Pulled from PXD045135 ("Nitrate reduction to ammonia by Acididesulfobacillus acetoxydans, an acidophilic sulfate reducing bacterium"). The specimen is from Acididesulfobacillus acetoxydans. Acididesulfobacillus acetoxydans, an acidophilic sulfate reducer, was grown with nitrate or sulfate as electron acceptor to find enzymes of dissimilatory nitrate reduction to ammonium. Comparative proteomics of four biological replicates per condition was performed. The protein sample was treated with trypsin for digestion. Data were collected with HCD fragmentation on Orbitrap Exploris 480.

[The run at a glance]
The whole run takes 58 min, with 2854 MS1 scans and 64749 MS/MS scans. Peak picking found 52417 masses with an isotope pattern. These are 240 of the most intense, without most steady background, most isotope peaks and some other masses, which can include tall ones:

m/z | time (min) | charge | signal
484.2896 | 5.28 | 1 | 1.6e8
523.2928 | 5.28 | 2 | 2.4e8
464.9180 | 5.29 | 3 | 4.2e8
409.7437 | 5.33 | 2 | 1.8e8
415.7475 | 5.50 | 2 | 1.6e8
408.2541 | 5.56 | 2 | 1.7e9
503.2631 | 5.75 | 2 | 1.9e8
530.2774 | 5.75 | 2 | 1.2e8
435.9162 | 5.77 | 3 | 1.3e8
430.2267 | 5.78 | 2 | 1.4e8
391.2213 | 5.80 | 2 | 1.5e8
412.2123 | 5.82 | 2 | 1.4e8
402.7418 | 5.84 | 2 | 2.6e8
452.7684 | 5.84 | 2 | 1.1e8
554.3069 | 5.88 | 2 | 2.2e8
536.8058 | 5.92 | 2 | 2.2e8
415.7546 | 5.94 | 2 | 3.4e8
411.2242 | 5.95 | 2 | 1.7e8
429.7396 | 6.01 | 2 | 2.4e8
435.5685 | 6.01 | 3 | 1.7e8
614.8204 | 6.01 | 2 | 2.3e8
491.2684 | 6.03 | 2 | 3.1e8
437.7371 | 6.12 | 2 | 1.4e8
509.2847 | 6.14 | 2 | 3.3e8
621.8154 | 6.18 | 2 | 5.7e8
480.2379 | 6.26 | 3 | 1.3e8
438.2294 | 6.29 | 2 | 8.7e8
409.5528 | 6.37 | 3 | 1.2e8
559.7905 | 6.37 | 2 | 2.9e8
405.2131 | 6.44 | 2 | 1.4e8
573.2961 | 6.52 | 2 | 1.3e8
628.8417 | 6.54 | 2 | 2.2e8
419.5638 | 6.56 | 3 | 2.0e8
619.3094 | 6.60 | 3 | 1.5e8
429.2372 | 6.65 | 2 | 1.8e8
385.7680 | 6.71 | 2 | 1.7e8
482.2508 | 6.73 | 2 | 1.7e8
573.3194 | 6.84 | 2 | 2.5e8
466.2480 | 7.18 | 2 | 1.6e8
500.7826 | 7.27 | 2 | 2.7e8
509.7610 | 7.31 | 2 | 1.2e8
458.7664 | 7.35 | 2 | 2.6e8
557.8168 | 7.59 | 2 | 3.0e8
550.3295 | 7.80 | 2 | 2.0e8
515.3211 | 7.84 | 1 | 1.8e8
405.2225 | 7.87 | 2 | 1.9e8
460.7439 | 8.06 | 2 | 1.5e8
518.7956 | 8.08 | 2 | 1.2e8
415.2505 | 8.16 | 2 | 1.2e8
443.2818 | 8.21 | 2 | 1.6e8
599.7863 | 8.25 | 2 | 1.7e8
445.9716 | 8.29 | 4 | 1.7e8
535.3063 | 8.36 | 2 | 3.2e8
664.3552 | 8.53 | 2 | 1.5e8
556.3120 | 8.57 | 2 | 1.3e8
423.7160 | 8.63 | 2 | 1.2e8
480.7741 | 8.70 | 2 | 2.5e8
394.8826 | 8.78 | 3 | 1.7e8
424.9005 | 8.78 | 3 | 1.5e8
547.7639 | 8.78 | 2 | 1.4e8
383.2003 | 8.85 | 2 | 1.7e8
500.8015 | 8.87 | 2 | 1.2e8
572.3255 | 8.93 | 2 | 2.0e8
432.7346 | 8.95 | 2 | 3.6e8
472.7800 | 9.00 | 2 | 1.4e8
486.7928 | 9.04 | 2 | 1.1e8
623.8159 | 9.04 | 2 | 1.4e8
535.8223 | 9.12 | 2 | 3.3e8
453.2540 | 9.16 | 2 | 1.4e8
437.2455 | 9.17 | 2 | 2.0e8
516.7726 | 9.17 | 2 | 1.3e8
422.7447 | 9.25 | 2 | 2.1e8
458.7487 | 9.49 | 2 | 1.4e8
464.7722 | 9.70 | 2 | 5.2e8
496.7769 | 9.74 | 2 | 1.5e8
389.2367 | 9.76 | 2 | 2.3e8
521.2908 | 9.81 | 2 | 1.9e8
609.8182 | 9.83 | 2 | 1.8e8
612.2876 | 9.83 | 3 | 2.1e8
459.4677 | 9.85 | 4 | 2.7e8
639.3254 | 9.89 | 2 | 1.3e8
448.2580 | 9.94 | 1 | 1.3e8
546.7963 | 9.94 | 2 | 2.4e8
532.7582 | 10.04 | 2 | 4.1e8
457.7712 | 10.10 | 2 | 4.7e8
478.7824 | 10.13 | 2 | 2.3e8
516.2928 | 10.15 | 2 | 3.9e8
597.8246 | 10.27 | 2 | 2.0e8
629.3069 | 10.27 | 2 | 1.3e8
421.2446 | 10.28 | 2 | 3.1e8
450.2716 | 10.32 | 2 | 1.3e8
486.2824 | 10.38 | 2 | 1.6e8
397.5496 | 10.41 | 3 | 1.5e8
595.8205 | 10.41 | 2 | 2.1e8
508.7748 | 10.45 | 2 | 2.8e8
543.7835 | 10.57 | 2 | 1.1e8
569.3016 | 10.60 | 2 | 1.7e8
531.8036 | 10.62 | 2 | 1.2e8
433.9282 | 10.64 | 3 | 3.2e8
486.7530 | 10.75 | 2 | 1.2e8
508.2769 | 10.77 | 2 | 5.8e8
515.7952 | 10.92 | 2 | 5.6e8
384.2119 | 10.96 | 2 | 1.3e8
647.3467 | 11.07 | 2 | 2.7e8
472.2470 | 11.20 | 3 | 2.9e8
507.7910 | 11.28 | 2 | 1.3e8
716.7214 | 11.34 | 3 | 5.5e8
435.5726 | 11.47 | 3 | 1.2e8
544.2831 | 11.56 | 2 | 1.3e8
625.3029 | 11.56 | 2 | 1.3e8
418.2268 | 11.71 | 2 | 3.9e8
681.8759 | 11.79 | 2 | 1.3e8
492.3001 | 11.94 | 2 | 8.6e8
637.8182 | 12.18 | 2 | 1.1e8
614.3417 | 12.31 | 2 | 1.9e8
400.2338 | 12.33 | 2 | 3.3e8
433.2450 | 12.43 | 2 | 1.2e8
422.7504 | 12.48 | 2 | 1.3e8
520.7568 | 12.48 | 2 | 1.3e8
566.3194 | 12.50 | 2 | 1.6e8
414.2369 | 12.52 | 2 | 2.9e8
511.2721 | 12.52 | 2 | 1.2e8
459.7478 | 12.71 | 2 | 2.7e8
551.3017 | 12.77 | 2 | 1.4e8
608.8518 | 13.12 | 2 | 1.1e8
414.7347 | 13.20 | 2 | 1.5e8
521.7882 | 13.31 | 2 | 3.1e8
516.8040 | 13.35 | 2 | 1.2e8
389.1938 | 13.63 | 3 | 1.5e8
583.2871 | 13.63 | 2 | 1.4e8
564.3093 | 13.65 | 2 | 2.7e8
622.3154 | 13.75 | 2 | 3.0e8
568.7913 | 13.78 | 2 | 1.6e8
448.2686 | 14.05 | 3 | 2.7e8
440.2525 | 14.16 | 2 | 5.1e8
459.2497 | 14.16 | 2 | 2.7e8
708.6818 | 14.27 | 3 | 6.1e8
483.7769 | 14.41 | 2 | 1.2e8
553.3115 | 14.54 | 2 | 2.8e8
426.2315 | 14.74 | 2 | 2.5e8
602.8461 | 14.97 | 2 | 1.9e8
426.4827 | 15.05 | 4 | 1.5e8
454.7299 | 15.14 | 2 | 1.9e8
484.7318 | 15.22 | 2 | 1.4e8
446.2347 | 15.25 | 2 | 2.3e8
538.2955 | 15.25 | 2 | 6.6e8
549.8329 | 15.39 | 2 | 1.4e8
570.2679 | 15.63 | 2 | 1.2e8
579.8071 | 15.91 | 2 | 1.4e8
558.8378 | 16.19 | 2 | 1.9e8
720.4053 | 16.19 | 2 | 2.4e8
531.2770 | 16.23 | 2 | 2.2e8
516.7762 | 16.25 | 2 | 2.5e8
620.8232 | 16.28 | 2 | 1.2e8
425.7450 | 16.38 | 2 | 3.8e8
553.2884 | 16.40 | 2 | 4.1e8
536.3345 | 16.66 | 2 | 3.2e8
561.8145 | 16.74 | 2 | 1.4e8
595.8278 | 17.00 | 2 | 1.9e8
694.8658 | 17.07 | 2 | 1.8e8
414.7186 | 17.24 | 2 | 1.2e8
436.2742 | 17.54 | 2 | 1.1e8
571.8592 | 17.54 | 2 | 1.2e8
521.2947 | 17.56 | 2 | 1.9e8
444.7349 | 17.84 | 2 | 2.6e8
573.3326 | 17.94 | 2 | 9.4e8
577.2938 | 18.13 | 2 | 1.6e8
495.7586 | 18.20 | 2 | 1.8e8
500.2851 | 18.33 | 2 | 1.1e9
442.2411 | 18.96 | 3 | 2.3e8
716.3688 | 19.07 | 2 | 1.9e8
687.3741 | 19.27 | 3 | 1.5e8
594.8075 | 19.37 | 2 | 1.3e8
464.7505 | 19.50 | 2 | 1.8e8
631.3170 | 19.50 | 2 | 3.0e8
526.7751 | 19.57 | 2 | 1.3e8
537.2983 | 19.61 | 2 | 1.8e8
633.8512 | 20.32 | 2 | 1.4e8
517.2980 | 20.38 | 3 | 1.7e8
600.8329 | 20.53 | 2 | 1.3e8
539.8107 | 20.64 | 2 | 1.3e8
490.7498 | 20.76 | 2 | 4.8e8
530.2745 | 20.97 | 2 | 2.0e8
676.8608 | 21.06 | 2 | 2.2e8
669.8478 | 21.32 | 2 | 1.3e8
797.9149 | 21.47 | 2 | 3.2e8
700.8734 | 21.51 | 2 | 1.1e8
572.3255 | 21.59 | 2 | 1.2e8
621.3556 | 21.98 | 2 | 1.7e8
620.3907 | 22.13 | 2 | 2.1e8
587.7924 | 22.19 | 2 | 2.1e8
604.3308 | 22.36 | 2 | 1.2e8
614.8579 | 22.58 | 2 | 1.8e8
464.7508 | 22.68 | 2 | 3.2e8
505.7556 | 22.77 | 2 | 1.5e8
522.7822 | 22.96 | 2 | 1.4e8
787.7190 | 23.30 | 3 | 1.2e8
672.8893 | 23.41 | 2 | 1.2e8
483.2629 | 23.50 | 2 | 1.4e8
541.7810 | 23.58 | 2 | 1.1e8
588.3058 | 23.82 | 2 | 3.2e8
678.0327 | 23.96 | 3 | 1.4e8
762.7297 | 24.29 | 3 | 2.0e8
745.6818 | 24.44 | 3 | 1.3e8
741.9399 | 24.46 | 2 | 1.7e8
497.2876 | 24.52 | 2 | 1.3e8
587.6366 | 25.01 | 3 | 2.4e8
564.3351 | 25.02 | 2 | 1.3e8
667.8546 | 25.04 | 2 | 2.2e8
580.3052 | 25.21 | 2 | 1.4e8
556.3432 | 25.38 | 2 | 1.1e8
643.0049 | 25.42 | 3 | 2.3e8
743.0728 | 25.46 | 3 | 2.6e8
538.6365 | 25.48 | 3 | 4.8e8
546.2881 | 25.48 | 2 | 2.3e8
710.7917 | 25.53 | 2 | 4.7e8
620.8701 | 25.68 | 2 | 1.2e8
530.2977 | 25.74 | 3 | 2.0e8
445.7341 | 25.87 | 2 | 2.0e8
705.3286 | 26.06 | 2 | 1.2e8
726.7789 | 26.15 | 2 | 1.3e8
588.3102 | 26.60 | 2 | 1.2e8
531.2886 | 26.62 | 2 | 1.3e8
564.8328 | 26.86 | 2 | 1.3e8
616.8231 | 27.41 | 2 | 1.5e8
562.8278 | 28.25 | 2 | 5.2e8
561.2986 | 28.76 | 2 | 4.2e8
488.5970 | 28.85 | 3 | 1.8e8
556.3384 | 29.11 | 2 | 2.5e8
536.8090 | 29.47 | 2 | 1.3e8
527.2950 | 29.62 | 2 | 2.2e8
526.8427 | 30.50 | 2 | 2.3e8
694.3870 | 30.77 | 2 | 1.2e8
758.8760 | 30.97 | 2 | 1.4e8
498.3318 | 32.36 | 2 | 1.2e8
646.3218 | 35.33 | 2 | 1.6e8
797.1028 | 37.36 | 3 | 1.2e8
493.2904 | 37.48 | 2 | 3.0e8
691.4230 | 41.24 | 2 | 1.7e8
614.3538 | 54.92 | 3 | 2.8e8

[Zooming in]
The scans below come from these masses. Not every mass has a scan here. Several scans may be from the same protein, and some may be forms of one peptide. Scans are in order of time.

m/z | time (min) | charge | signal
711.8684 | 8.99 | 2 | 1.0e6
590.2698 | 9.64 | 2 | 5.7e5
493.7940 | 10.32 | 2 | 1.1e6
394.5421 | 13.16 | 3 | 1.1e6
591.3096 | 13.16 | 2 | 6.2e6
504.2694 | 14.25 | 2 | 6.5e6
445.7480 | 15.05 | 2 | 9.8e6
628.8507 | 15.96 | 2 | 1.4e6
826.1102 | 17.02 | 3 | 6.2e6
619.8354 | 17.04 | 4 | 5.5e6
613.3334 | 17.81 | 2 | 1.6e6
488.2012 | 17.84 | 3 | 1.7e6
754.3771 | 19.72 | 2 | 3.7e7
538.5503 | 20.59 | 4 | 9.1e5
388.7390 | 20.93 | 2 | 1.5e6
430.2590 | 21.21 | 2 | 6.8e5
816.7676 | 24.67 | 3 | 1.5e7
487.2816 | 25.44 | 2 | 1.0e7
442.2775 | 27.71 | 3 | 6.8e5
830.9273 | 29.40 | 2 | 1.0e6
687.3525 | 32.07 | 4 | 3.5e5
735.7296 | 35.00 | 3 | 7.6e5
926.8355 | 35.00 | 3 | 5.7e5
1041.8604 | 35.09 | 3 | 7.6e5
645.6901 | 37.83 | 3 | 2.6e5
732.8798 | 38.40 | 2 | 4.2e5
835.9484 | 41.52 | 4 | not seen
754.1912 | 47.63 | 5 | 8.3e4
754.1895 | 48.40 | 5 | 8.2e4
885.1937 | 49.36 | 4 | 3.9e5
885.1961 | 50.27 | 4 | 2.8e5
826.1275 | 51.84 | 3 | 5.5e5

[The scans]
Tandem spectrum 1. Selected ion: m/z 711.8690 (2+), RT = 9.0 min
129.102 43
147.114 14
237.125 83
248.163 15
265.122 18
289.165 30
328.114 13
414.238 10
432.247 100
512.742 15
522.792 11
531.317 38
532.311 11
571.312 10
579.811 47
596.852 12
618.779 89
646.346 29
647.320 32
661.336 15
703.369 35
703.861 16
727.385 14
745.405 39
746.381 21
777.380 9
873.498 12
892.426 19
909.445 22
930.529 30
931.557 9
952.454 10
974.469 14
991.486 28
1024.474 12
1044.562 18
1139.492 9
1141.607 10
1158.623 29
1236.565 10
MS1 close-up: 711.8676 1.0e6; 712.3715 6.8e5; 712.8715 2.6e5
Candidates:
1. TYNNGKVDVPSTK - 0.99
Source protein: Multiple sugar-binding periplasmic receptor ChvE (DEACI_0417, A0A8S0WW24)
Assigned peaks:
y4 432.247
a2 237.125
y11^2 579.811
y1-H2O 129.102
y7 745.405
y5 531.317
y9 930.529
y11 1158.623
y6 646.346
b9 991.486
b8 892.426
y10 1044.562
b2 265.122
y12^2 661.336
y2 248.163
b9-NH3 974.469
y1 147.114
y7-H2O 727.385
y8 873.498
y10^2 522.792
y4-H2O 414.238
y11-NH3 1141.607
b7 777.380

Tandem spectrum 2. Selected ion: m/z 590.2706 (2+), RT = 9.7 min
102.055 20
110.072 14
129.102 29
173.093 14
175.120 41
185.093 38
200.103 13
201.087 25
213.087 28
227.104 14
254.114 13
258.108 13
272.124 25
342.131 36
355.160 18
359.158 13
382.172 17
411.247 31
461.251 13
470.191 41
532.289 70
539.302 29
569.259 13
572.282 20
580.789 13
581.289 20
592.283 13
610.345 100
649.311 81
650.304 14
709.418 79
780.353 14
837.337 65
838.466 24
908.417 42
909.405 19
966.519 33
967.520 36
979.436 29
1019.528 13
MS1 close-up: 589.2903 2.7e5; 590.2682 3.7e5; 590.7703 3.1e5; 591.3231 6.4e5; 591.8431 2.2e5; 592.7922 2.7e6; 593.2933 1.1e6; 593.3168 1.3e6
Candidates:
1. EAAAGMGMSQAR - 0.99
Source protein: Binding-protein-dependent transport system inner membrane component (DEACI_1147, A0A8S0WMF6)
Assigned peaks:
y6 649.311
y9 908.417
y1 175.120
y10 979.436
b2 201.087
b3 272.124
a1 102.055
b5-H2O 382.172
a2 173.093
y7 780.353
y4 461.251
internal-AAG 200.103
b3-H2O 254.114
y5 592.283

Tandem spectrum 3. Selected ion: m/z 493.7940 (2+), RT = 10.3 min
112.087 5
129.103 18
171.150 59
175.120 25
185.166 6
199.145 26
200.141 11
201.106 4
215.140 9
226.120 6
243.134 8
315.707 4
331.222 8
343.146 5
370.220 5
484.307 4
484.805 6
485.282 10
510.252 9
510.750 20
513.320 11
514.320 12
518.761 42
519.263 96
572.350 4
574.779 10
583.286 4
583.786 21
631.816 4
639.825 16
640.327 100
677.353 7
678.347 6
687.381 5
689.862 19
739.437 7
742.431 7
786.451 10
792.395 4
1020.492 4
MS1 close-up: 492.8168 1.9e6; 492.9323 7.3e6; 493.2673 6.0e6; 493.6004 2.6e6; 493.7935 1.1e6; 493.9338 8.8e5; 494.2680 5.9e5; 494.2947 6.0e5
Candidates: not identified

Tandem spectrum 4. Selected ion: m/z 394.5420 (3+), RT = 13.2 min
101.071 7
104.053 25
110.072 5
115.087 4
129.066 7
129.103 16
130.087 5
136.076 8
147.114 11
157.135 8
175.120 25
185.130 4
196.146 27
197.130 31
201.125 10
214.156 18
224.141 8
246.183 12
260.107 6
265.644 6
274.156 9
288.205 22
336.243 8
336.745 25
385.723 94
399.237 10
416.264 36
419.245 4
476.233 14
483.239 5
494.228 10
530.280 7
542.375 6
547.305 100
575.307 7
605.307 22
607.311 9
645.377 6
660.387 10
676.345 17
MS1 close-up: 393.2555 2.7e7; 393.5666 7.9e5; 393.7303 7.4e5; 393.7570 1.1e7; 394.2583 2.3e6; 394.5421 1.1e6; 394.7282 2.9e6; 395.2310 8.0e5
Candidates:
1. SDKYLVDDVK - 0.90
Source protein: Multiple sugar-binding periplasmic receptor ChvE (DEACI_0417, A0A8S0WW24)
Assigned peaks:
y1-H2O 129.103
y4 476.233
y2 246.183
y1 147.114
b4 494.228
b5 607.311
immonium Y 136.076
y5 575.307
y1-NH3 130.087

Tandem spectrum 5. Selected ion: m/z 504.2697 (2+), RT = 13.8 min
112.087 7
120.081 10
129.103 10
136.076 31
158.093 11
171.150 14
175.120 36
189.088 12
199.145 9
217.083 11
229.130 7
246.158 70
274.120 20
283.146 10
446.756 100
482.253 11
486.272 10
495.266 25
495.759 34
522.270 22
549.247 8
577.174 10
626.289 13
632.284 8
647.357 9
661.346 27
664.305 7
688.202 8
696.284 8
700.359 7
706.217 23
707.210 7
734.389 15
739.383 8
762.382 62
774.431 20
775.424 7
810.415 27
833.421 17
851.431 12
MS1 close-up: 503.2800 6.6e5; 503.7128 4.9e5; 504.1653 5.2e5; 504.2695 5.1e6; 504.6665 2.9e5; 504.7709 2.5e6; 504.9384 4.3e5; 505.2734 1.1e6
Candidates:
1. DTLRFEAR - 0.99
Source protein: Aminomethyltransferase (gcvT, A0A8S0WQU4)
Assigned peaks:
y7^2 446.756
y2 246.158
b6 762.382
y1 175.120
p-NH3^2 495.759
y5-NH3 661.346
p-H2O^2 495.266
y4 522.270
y6-NH3 774.431
b7 833.421
a6 734.389
a2 189.088
b2 217.083
y1-NH3 158.093
immonium F 120.081
b4 486.272
immonium R-NH3 112.087
y2-NH3 229.130

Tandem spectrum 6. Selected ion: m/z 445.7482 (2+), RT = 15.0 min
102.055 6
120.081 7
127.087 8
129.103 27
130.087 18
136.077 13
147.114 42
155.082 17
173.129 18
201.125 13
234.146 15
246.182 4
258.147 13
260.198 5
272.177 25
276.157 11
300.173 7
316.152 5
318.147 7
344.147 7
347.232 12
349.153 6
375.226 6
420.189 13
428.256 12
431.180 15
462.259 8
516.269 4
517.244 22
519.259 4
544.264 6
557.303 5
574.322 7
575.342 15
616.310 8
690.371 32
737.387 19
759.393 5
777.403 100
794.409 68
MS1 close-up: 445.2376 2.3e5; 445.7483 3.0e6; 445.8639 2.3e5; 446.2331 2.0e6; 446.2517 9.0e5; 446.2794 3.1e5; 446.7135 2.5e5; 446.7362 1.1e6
Candidates:
1. ISDLDLSK - 0.98
Source protein: Aminomethyltransferase (gcvT, A0A8S0WQU4)
Assigned peaks:
y7 777.403
y1 147.114
y6 690.371
y1-H2O 129.103
a2 173.129
y1-NH3 130.087
y5 575.342
internal-SDLD 431.180
y2 234.146
b2 201.125
y3 347.232
y4 462.259
internal-DLD 344.147
b5 544.264
b3 316.152
y7-H2O 759.393
a5 516.269

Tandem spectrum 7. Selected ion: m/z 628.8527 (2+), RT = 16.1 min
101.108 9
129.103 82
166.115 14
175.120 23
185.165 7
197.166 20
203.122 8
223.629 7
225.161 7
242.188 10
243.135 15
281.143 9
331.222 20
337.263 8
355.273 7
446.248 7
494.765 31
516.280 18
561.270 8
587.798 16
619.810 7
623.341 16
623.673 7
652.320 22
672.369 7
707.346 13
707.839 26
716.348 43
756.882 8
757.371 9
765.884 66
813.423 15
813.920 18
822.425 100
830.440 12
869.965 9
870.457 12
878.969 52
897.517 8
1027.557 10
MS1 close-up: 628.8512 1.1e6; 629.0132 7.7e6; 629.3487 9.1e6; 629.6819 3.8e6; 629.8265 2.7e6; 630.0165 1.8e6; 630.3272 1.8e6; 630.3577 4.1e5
Candidates:
1. LELASAGVPQGSK - 0.90
Source protein: Flagellar M-ring protein (DEACI_0270, A0A8S0W5A5)
Assigned peaks:
y1-H2O 129.103
y5 516.280
y9-NH3 813.423
b2 243.135
y9 830.440
immonium K 101.108
y7 672.369

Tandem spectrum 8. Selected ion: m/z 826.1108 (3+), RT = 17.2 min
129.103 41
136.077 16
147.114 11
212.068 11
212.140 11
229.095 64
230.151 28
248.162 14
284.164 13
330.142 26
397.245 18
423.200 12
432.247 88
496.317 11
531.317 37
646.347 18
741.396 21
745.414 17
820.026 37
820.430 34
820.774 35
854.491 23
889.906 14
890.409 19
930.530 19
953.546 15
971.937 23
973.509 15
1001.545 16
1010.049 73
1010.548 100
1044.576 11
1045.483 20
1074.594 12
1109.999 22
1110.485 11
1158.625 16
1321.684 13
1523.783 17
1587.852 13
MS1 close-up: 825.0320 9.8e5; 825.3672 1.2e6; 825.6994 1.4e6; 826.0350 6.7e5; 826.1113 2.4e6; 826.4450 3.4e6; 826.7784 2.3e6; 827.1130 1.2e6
Relative to scan 1, this peptide measures about 1053.59 Da heavier. Shared peaks include that scan's y2, y4, y5, y6, y7, y9, y10 and y11.
Candidates:
1. NNTKPSVIVTTYNNGKVDVPSTK - 0.99
Source protein: Multiple sugar-binding periplasmic receptor ChvE (DEACI_0417, A0A8S0WW24)
Assigned peaks:
y19^2 isotope 1010.548
y4 432.247
y19^2 1010.049
b2 229.095
y1-H2O 129.103
y5 531.317
p-NH3^3 820.430
y2-H2O 230.151
b3 330.142
b7 741.396
y9 930.530
y6 646.347
internal-PSVI 397.245
y14 1523.783
y7 745.414
immonium Y 136.077
y11 1158.625
b18^2 973.509
b9 953.546
y2 248.162
internal-PSV 284.164
y12 1321.684
b2-NH3 212.068
y10 1044.576
internal-PSVIV 496.317
y1 147.114

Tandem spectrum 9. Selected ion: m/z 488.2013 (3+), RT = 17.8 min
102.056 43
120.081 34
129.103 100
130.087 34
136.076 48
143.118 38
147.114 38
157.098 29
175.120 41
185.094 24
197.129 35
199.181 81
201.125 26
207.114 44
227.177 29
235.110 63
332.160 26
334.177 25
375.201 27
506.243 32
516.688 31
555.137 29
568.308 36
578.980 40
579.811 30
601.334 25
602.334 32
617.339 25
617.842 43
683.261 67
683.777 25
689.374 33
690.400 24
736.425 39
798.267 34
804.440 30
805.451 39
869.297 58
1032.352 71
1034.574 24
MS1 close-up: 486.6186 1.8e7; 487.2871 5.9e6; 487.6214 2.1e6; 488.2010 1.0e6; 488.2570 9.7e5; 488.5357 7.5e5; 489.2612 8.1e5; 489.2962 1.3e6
Candidates: not identified

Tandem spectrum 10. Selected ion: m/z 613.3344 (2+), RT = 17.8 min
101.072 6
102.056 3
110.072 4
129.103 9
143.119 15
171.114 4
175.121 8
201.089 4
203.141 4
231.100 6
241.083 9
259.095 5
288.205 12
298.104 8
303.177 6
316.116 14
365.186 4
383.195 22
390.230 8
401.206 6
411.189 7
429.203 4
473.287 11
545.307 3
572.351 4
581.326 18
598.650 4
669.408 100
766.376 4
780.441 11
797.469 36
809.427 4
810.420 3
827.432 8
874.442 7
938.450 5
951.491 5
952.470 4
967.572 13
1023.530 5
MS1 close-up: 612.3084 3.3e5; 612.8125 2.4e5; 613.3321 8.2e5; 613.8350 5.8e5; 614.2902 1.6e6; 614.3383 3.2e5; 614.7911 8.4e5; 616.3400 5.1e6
Candidates:
1. EEGIQPVGLGAR - 0.99
Source protein: Aminomethyltransferase (gcvT, A0A8S0WQU4)
Assigned peaks:
y7 669.408
y8 797.469
internal-GI-CO 143.119
b3 316.116
y10 967.572
y5 473.287
y8-NH3 780.441
b2-H2O 241.083
b3-H2O 298.104
y1 175.121
b4-H2O 411.189
y3 303.177
a2 231.100
immonium Q 101.072
a4 401.206
b2 259.095
b4 429.203
internal-GI 171.114
y6 572.351
a1 102.056
b8 810.420

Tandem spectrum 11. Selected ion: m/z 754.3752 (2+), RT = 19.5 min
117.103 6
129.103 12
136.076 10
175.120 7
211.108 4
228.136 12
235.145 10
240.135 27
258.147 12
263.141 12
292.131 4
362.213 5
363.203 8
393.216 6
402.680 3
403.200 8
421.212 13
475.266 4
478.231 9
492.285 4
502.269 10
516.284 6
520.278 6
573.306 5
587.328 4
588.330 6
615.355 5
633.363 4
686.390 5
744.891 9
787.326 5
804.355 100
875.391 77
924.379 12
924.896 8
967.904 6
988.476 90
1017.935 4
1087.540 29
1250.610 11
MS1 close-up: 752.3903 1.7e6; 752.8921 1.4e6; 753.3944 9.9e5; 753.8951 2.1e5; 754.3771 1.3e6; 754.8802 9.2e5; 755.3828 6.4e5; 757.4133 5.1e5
Candidates:
1. GTVYVLAPNDDTSR - 0.99
Source protein: Multiple sugar-binding periplasmic receptor ChvE (DEACI_0417, A0A8S0WW24)
Assigned peaks:
y7 804.355
y9 988.476
y8 875.391
y10 1087.540
b3-H2O 240.135
b4 421.212
b3 258.147
internal-VY 263.141
y11 1250.610
internal-VY-CO 235.145
immonium Y 136.076
b5-H2O 502.269
y4 478.231
y3 363.203
b4-H2O 403.200
y1 175.120
a4 393.216
b5 520.278
b7-H2O 686.390
y7-NH3 787.326
b6-H2O 615.355
b6 633.363
a5 492.285
y7^2 402.680

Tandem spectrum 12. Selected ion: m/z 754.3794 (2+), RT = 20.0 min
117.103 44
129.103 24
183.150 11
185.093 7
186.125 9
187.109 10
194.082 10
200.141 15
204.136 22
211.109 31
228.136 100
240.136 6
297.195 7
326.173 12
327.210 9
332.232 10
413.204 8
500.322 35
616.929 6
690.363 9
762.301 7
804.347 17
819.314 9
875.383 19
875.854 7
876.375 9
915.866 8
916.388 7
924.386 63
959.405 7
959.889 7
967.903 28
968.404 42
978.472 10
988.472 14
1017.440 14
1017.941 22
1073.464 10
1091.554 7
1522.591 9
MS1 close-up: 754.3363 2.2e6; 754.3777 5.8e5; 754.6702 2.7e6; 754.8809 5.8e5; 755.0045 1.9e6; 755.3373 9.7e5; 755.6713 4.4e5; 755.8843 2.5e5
The same precursor as scan 11. Recurring here: that scan's y7, y8 and y9.
Candidates:
1. GTVYVLAPNDDTSR - 0.60
Source protein: Multiple sugar-binding periplasmic receptor ChvE (DEACI_0417, A0A8S0WW24), if the peptide is right
Assigned peaks:
y8 875.383
y7 804.347
y9 988.472
b3-H2O 240.136

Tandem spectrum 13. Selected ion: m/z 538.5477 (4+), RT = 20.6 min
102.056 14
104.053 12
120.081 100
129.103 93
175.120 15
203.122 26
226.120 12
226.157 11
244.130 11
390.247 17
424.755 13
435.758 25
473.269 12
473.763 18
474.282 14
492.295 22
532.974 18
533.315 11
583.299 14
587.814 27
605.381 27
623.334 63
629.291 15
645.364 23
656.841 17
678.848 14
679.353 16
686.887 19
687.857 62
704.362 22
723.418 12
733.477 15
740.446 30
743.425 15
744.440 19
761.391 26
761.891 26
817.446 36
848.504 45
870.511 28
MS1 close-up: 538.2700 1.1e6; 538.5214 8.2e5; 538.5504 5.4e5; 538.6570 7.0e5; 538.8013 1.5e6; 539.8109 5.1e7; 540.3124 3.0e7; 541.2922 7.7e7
Candidates:
1. LDKPSRPQGEGFVGQT[Dehydrated]ALLR - 0.35
Source protein: Aminomethyltransferase (gcvT, A0A8S0WQU4), if the peptide is right
Assigned peaks:
immonium F 120.081
y7 740.446
b12^2 656.841
y1 175.120
b11^2 583.299
immonium E 102.056
y7-NH3 723.418

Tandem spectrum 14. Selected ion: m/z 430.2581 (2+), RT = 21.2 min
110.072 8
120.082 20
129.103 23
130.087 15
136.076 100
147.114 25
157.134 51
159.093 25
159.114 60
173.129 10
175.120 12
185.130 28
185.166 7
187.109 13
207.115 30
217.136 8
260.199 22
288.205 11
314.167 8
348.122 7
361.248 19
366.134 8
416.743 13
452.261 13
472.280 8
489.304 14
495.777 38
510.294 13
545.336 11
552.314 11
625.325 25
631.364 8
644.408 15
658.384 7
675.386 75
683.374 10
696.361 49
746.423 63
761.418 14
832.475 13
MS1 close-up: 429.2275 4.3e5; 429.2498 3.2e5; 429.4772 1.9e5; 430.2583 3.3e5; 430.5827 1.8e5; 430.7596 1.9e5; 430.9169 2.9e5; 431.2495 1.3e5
Candidates:
1. LAWQTIK - 0.99
Source protein: Quaternary amine transport ATP-binding protein (DEACI_1281, A0A8S0W2D5)
Assigned peaks:
y5 675.386
y6 746.423
a2 157.134
b2 185.130
y1 147.114
immonium W 159.093
y1-H2O 129.103
y2 260.199
y3 361.248
y1-NH3 130.087
y4 489.304
y4-NH3 472.280

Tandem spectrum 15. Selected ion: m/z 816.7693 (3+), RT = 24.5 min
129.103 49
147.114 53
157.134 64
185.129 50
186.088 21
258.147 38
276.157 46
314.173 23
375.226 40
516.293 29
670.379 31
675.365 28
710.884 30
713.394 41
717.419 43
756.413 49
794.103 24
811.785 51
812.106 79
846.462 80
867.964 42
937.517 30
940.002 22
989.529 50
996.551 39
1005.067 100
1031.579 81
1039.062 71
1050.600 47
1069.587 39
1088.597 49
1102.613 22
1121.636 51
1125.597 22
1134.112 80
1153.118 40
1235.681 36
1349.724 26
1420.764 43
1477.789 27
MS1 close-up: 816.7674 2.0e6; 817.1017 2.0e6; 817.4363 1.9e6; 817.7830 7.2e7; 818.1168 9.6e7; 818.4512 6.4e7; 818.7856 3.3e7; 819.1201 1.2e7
Candidates:
1. ANAESVINSSGLYTVSNGKVNPVK - 0.60
Source protein: Multiple sugar-binding periplasmic receptor ChvE (DEACI_0417, A0A8S0WW24), if the peptide is right
Assigned peaks:
y1 147.114
y1-H2O 129.103
b2 186.088

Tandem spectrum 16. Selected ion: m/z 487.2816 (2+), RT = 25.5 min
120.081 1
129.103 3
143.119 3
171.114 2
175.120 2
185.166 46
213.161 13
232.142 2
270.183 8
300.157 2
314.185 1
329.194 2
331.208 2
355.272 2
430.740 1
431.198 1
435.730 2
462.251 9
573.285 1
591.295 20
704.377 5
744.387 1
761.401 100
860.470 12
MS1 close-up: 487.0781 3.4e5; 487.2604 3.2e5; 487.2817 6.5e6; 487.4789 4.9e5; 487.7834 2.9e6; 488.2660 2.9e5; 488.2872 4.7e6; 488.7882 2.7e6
Candidates:
1. LVGLEMVGR - 0.99
Source protein: Aminomethyltransferase (gcvT, A0A8S0WQU4)
Assigned peaks:
y7 761.401
a2 185.166
y5 591.295
b2 213.161
y8 860.470
y4 462.251
b3 270.183
y6 704.377
internal-GL-CO 143.119
y3 331.208
y2 232.142
y1 175.120
internal-GL 171.114
internal-GLE 300.157
y5-H2O 573.285
internal-GLEM 431.198
y8^2 430.740
y3-NH3 314.185

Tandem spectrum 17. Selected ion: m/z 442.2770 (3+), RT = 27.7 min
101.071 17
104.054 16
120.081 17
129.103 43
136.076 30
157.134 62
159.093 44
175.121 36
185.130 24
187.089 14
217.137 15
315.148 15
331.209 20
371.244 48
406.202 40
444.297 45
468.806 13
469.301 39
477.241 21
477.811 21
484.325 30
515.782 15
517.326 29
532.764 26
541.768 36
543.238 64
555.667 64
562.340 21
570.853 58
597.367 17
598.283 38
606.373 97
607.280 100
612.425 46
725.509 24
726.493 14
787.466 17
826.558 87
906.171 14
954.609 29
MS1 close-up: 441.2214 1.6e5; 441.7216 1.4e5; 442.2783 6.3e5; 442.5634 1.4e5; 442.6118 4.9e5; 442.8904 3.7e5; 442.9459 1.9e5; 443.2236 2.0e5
Against scan 14, this peptide measures about 465.31 Da heavier. Shared peaks include scan 14's b2. Moved by the same mass: scan 14's y1 to 612.425 (y5 here), y2 to 725.509 (y6 here), y3 to 826.558 (y7 here), y4 to 954.609 (y8 here).
Candidates:
1. LAWQTIKIPVR - 0.99
Source protein: Quaternary amine transport ATP-binding protein (DEACI_1281, A0A8S0W2D5)
Assigned peaks:
y10^2 606.373
y7 826.558
a2 157.134
y9^2 570.853
y3 371.244
y5 612.425
immonium W 159.093
y8-NH3^2 469.301
y1 175.121
y4 484.325
y8 954.609
y6 725.509
b2 185.130
y9-NH3^2 562.340
y8^2 477.811
immonium Q 101.071
y10-H2O^2 597.367
internal-WQ 315.148
y8-H2O^2 468.806

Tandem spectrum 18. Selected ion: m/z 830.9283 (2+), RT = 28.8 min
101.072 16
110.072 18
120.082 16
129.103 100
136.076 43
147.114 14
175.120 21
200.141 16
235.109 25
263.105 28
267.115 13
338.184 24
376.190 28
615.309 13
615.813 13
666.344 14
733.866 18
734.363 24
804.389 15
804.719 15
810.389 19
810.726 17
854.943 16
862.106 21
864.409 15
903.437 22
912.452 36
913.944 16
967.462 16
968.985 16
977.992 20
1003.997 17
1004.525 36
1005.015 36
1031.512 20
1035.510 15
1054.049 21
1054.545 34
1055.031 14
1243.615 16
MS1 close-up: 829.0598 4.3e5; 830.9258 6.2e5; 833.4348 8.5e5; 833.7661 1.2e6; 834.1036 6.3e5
Candidates:
1. TIIFVTHDMDEAIR - 0.25
2. M[Oxidation]LRRELQGIDEER - 0.20
The evidence is split between these peptides.
Source protein: Quaternary amine transport ATP-binding protein (DEACI_1281, A0A8S0W2D5), if the peptide is right
Assigned peaks under the best match:
y6 734.363
y1 175.120
immonium H 110.072
immonium F 120.082

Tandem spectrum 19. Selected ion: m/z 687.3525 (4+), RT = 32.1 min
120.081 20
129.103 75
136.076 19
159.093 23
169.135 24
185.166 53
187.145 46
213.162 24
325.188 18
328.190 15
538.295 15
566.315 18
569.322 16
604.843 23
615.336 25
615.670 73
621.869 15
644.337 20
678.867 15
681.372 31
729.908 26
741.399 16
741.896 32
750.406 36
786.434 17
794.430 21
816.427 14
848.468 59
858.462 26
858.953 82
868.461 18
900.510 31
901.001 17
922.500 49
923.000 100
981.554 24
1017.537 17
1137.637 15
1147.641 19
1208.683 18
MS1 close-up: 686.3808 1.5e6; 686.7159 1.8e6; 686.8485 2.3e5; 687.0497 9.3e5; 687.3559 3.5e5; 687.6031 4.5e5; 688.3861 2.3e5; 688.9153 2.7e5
Candidates:
1. VIDFGGWEM[Oxidation]PVQYAGVIEEHKAVR - 0.90
Source protein: Aminomethyltransferase (gcvT, A0A8S0WQU4)
Assigned peaks:
y15^2 848.468
a2 185.166
y13^2 750.406
y13-NH3^2 741.896
b2 213.162
y8 981.554
y11^2 604.843
immonium W 159.093
immonium F 120.081
immonium Y 136.076
internal-PVQ 325.188
y7 868.461
y11 1208.683
y13-H2O^2 741.399
y10^2 569.322
b3 328.190
y10 1137.637

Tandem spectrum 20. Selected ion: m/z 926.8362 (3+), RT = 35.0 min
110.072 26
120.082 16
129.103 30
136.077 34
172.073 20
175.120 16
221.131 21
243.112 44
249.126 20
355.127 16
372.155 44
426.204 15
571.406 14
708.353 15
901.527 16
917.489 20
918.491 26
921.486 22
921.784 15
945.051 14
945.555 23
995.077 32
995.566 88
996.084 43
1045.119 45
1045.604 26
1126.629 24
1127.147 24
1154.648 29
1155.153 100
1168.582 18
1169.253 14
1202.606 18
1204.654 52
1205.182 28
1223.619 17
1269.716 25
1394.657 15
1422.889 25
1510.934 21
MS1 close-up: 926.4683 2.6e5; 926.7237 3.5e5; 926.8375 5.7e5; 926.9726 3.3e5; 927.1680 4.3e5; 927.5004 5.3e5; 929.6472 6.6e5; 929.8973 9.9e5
Candidates:
1. NGAEVGYVTSGSFSPTLNKNIALALVR - 0.90
Source protein: Aminomethyltransferase (gcvT, A0A8S0WQU4)
Assigned peaks:
b3 243.112
b4 372.155
immonium Y 136.077
y19^2 995.077
y22^2 1154.648
y13 1422.889
b2 172.073
y1 175.120
b4-NH3 355.127
immonium F 120.082

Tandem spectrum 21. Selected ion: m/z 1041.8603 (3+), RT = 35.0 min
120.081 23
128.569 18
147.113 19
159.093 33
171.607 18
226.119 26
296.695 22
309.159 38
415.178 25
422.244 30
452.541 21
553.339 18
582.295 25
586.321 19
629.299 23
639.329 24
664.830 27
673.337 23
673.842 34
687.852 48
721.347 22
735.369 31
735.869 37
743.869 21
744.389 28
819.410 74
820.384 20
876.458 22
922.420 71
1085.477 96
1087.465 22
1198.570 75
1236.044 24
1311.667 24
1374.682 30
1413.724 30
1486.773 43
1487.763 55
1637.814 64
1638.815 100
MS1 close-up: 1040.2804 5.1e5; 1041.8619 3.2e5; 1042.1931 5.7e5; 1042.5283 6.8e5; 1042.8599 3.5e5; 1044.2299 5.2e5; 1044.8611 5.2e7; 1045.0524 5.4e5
Candidates:
1. WPMAQKEFQQVLPGATILYSNGDTATEK - 0.90
Source protein: Multiple sugar-binding periplasmic receptor ChvE (DEACI_0417, A0A8S0WW24)
Assigned peaks:
y16 isotope 1638.815
y10 1085.477
y11 1198.570
y16^2 819.410
y9 922.420
y16 1637.814
b12 1486.773
b12-NH3^2 isotope 735.869
immonium W 159.093
b12-NH3^2 735.369
internal-PGA 226.119
b3 415.178
y12 1311.667
b10-NH3^2 629.299
immonium F 120.081
y7 721.347
b12^2 743.869
y1 147.113
internal-PGATIL 553.339

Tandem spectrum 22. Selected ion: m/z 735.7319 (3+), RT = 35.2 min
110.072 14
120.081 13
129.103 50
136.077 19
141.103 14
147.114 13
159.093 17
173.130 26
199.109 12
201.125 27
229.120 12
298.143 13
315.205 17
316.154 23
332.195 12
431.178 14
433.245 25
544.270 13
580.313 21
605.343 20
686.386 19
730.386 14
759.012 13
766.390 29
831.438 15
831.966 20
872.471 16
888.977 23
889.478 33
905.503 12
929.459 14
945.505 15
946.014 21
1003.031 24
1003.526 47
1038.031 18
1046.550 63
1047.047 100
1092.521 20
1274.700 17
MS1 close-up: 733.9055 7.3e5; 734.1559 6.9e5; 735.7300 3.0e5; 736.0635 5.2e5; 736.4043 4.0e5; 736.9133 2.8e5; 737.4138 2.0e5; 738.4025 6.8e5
Relative to scan 6, this peptide measures about 1314.69 Da heavier. Recurring here: scan 6's b2, b3, b5 and y1.
Candidates:
1. ISDLDLSKIKYYWFTQGK - 0.99
Source protein: Aminomethyltransferase (gcvT, A0A8S0WQU4)
Assigned peaks:
y17^2 isotope 1047.047
y17^2 1046.550
y1-H2O 129.103
y16^2 isotope 1003.526
y14^2 isotope 889.478
y6 766.390
b2 201.125
a2 173.130
y4 433.245
y16^2 1003.031
y14^2 888.977
b3 316.154
y5 580.313
y8 1092.521
immonium Y 136.077
y17-NH3^2 1038.031
immonium W 159.093
b8 872.471
y7 929.459
internal-SDLD 431.178
immonium F 120.081
b3-H2O 298.143
b5 544.270
y1 147.114
internal-DL 229.120
y3 332.195

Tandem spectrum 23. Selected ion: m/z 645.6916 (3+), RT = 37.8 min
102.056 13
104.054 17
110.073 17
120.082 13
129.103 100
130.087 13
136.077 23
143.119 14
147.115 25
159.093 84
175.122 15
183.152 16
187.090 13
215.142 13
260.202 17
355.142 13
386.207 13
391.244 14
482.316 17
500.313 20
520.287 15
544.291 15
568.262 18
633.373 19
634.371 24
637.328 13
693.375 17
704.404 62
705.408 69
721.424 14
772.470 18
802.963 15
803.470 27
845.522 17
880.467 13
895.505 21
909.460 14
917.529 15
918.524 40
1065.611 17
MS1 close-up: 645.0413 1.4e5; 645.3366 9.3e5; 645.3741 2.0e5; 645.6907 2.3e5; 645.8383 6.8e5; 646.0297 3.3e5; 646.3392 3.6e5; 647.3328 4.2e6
Candidates:
1. SDKYLVDDVKEIVNAVK - 0.90
Source protein: Multiple sugar-binding periplasmic receptor ChvE (DEACI_0417, A0A8S0WW24)
Assigned peaks:
y1-H2O 129.103
y14^2 isotope 803.470
y1 147.115
immonium Y 136.077
y9^2 500.313
y7 772.470
y14^2 802.963
y13^2 721.424
y1-NH3 130.087
immonium E 102.056
Likely co-fragmented peptide: EGWNVALEMLK/2 at m/z 645.34, with y2 260.202, y3 391.244, y4 520.287, y5 633.373, y8 917.529

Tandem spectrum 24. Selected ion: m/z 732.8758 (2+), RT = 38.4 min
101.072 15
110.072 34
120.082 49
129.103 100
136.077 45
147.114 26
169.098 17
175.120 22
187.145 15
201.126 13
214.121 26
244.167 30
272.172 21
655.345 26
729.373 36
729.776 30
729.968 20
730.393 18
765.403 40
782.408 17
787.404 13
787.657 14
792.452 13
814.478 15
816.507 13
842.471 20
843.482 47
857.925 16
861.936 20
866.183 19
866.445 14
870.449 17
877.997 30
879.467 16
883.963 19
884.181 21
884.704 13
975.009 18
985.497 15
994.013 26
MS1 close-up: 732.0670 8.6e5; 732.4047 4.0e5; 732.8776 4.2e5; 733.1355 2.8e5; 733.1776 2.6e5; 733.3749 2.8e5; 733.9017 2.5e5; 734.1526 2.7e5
Candidates: unassigned

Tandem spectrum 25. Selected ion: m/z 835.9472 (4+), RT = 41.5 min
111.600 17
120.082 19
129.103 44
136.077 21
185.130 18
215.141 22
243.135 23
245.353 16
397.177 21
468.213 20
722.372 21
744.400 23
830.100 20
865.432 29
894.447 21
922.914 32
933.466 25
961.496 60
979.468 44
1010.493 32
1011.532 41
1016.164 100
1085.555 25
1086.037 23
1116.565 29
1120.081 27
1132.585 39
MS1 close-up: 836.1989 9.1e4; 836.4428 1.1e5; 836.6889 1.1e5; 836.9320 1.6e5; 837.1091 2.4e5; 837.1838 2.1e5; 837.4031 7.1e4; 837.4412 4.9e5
Candidates: unknown

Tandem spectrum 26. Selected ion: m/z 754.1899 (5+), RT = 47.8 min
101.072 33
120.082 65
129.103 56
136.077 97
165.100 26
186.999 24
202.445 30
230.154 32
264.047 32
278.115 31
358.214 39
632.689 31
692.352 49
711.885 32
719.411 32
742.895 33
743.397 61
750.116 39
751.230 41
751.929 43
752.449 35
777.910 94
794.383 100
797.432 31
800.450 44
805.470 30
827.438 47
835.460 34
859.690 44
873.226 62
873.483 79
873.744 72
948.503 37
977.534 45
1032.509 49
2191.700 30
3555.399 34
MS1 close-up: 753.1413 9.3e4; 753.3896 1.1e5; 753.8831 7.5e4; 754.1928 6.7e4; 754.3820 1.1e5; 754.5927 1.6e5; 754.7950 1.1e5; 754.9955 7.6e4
Candidates:
1. TKAGLFDVSHMGEVDVQGPEALAFVNHLITNDVSR - 0.60
Source protein: Aminomethyltransferase (gcvT, A0A8S0WQU4), if the peptide is right
Assigned peaks:
b15^2 794.383
immonium F 120.082
y13^2 743.397
y19-NH3^2 1032.509
b4 358.214
y17^2 948.503
y15^2 835.460
immonium Q 101.072
b2 230.154

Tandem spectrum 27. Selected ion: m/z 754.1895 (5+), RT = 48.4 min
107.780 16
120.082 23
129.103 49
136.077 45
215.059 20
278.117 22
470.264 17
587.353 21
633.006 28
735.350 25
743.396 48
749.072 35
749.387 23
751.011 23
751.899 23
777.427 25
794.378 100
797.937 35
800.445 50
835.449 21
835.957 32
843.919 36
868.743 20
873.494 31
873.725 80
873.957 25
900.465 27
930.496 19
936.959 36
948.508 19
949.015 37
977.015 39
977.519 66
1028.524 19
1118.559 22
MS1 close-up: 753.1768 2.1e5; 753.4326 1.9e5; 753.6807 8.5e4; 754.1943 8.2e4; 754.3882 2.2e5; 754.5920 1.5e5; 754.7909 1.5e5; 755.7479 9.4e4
Candidates:
1. TKAGLFDVSHMGEVDVQGPEALAFVNHLITNDVSR - 0.60
Source protein: Aminomethyltransferase (gcvT, A0A8S0WQU4), if the peptide is right
Assigned peaks:
b15^2 794.378
y18^2 isotope 977.519
y13^2 743.396
y18^2 977.015
y17^2 isotope 949.015
b16^2 843.919
y15^2 isotope 835.957
immonium F 120.082
y15^2 835.449
y17^2 948.508

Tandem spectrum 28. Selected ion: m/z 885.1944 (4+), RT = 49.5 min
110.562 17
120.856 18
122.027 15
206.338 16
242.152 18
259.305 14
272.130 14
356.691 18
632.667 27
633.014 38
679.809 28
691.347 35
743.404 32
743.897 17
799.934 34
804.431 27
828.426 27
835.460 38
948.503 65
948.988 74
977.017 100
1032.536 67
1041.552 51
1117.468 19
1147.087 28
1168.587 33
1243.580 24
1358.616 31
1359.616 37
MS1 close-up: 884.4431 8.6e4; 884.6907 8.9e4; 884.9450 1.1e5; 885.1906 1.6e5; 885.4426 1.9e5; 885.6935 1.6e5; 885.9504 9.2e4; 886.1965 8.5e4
Candidates:
1. AGLFDVSHMGEVDVQGPEALAFVNHLITNDVSR - 0.90
Source protein: Aminomethyltransferase (gcvT, A0A8S0WQU4)
Assigned peaks:
y18^2 977.017
y19-NH3^2 1032.536
y17^2 948.503
y15^2 835.460
b13 isotope 1359.616
y6 691.347
y14^2 799.934
y10 1168.587
y13^2 743.404
b13 1358.616
b13^2 679.809
y17^3 632.667
y7 804.431
b12 1243.580
b3 242.152

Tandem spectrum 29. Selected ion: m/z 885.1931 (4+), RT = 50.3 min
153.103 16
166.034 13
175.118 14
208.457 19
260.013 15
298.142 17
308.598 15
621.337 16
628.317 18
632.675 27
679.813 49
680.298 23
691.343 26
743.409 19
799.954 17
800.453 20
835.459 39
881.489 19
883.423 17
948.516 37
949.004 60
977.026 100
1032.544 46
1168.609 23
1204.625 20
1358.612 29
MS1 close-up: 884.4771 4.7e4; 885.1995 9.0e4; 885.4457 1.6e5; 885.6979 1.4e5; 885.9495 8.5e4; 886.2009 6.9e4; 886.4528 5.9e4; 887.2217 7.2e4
Same precursor as scan 28. Shared peaks include scan 28's b13^2, y6, y10, y13^2, y15^2, y17^2, y17^3 and y18^2.
Candidates:
1. AGLFDVSHMGEVDVQGPEALAFVNHLITNDVSR - 0.90
Source protein: Aminomethyltransferase (gcvT, A0A8S0WQU4)
Assigned peaks:
y18^2 977.026
b13^2 679.813
y19-NH3^2 1032.544
y15^2 835.459
y17^2 948.516
b13 1358.612
y17^3 632.675
y6 691.343
y10 1168.609
y14^2 isotope 800.453
y13^2 743.409
internal-PEA 298.142
y14^2 799.954
y1 175.118

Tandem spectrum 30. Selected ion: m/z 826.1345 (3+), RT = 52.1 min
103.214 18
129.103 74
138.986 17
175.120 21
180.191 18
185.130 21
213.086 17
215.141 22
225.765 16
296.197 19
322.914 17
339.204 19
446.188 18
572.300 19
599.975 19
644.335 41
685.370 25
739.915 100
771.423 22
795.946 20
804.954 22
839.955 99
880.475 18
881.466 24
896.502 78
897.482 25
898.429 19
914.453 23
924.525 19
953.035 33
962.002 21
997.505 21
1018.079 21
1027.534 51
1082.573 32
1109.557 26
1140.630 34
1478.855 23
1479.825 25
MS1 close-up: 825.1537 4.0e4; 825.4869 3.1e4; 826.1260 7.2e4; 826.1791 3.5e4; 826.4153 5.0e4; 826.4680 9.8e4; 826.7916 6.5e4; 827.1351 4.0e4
Candidates:
1. LTVEEIIAEPLQIFHVGSPVER - 0.90
Source protein: ABC transporter (DEACI_1386, A0A8S0W2V7)
Assigned peaks:
y13^2 739.915
y15^2 839.955
y16^2 896.502
y9 1027.534
y6 644.335
y10 1140.630
y17^2 953.035
b6 685.370
b2 215.141
y1 175.120
internal-IA 185.130
internal-PLQ 339.204
b3-H2O 296.197
b5 572.300
y8 880.475

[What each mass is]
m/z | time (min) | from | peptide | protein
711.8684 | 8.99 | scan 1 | TYNNGKVDVPSTK | Multiple sugar-binding periplasmic receptor ChvE (A0A8S0WW24)
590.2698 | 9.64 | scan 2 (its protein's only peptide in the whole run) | EAAAGMGMSQAR | Binding-protein-dependent transport system inner membrane component (A0A8S0WMF6) (rests on one peptide)
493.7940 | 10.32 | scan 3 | not assigned | -
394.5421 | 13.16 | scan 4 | SDKYLVDDVK | Multiple sugar-binding periplasmic receptor ChvE (A0A8S0WW24)
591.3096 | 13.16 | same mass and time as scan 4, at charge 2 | SDKYLVDDVK | Multiple sugar-binding periplasmic receptor ChvE (A0A8S0WW24)
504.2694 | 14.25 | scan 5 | DTLRFEAR | gcvT
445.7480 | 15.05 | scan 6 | ISDLDLSK | gcvT
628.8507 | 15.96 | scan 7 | LELASAGVPQGSK | Flagellar M-ring protein (A0A8S0W5A5)
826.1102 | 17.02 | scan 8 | NNTKPSVIVTTYNNGKVDVPSTK | Multiple sugar-binding periplasmic receptor ChvE (A0A8S0WW24)
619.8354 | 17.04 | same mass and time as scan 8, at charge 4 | NNTKPSVIVTTYNNGKVDVPSTK | Multiple sugar-binding periplasmic receptor ChvE (A0A8S0WW24)
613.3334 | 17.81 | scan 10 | EEGIQPVGLGAR | gcvT
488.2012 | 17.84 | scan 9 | not assigned | -
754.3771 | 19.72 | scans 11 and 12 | GTVYVLAPNDDTSR | Multiple sugar-binding periplasmic receptor ChvE (A0A8S0WW24)
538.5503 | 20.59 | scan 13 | LDKPSRPQGEGFVGQT[Dehydrated]ALLR (only a guess) | gcvT, if the peptide is right
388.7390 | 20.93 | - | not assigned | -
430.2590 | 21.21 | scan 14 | LAWQTIK | Quaternary amine transport ATP-binding protein (A0A8S0W2D5)
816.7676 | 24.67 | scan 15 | ANAESVINSSGLYTVSNGKVNPVK (uncertain) | Multiple sugar-binding periplasmic receptor ChvE (A0A8S0WW24), if the peptide is right
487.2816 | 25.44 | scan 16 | LVGLEMVGR | gcvT
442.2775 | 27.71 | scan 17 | LAWQTIKIPVR | Quaternary amine transport ATP-binding protein (A0A8S0W2D5)
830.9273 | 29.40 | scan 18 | TIIFVTHDMDEAIR (only a guess) | Quaternary amine transport ATP-binding protein (A0A8S0W2D5), if the peptide is right
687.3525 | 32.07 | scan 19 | VIDFGGWEM[Oxidation]PVQYAGVIEEHKAVR | gcvT
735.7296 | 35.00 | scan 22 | ISDLDLSKIKYYWFTQGK | gcvT
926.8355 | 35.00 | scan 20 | NGAEVGYVTSGSFSPTLNKNIALALVR | gcvT
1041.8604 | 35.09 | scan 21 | WPMAQKEFQQVLPGATILYSNGDTATEK | Multiple sugar-binding periplasmic receptor ChvE (A0A8S0WW24)
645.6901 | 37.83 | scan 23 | SDKYLVDDVKEIVNAVK | Multiple sugar-binding periplasmic receptor ChvE (A0A8S0WW24)
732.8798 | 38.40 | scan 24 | not assigned | -
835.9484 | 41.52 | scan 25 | not assigned | -
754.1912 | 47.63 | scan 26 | TKAGLFDVSHMGEVDVQGPEALAFVNHLITNDVSR (uncertain) | gcvT, if the peptide is right
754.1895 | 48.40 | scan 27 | TKAGLFDVSHMGEVDVQGPEALAFVNHLITNDVSR (uncertain) | gcvT, if the peptide is right
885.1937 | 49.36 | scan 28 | AGLFDVSHMGEVDVQGPEALAFVNHLITNDVSR | gcvT
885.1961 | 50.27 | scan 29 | AGLFDVSHMGEVDVQGPEALAFVNHLITNDVSR | gcvT
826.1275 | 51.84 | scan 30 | LTVEEIIAEPLQIFHVGSPVER | ABC transporter (A0A8S0W2V7)

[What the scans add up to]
- Scans 1, 4, 8, 11, 21 and 23: 6 peptides of Multiple sugar-binding periplasmic receptor ChvE (DEACI_0417, A0A8S0WW24). These scans cover residues 60-87, 255-268 and 310-349 of its 381 residues. Scans 12 and 15 may belong here too.
- Scans 5, 6, 10, 16, 19, 20, 22, 28 and 29: 8 peptides of Aminomethyltransferase (gcvT, A0A8S0WQU4). These scans cover residues 20-43, 46-78, 161-178, 219-238, 292-300 and 312-338 of its 374 residues. Scans 13, 26 and 27 may belong here too.
- Scans 14 and 17: 2 peptides of Quaternary amine transport ATP-binding protein (DEACI_1281, A0A8S0W2D5). These scans cover residues 211-221 of its 368 residues. Scan 18 may belong here too.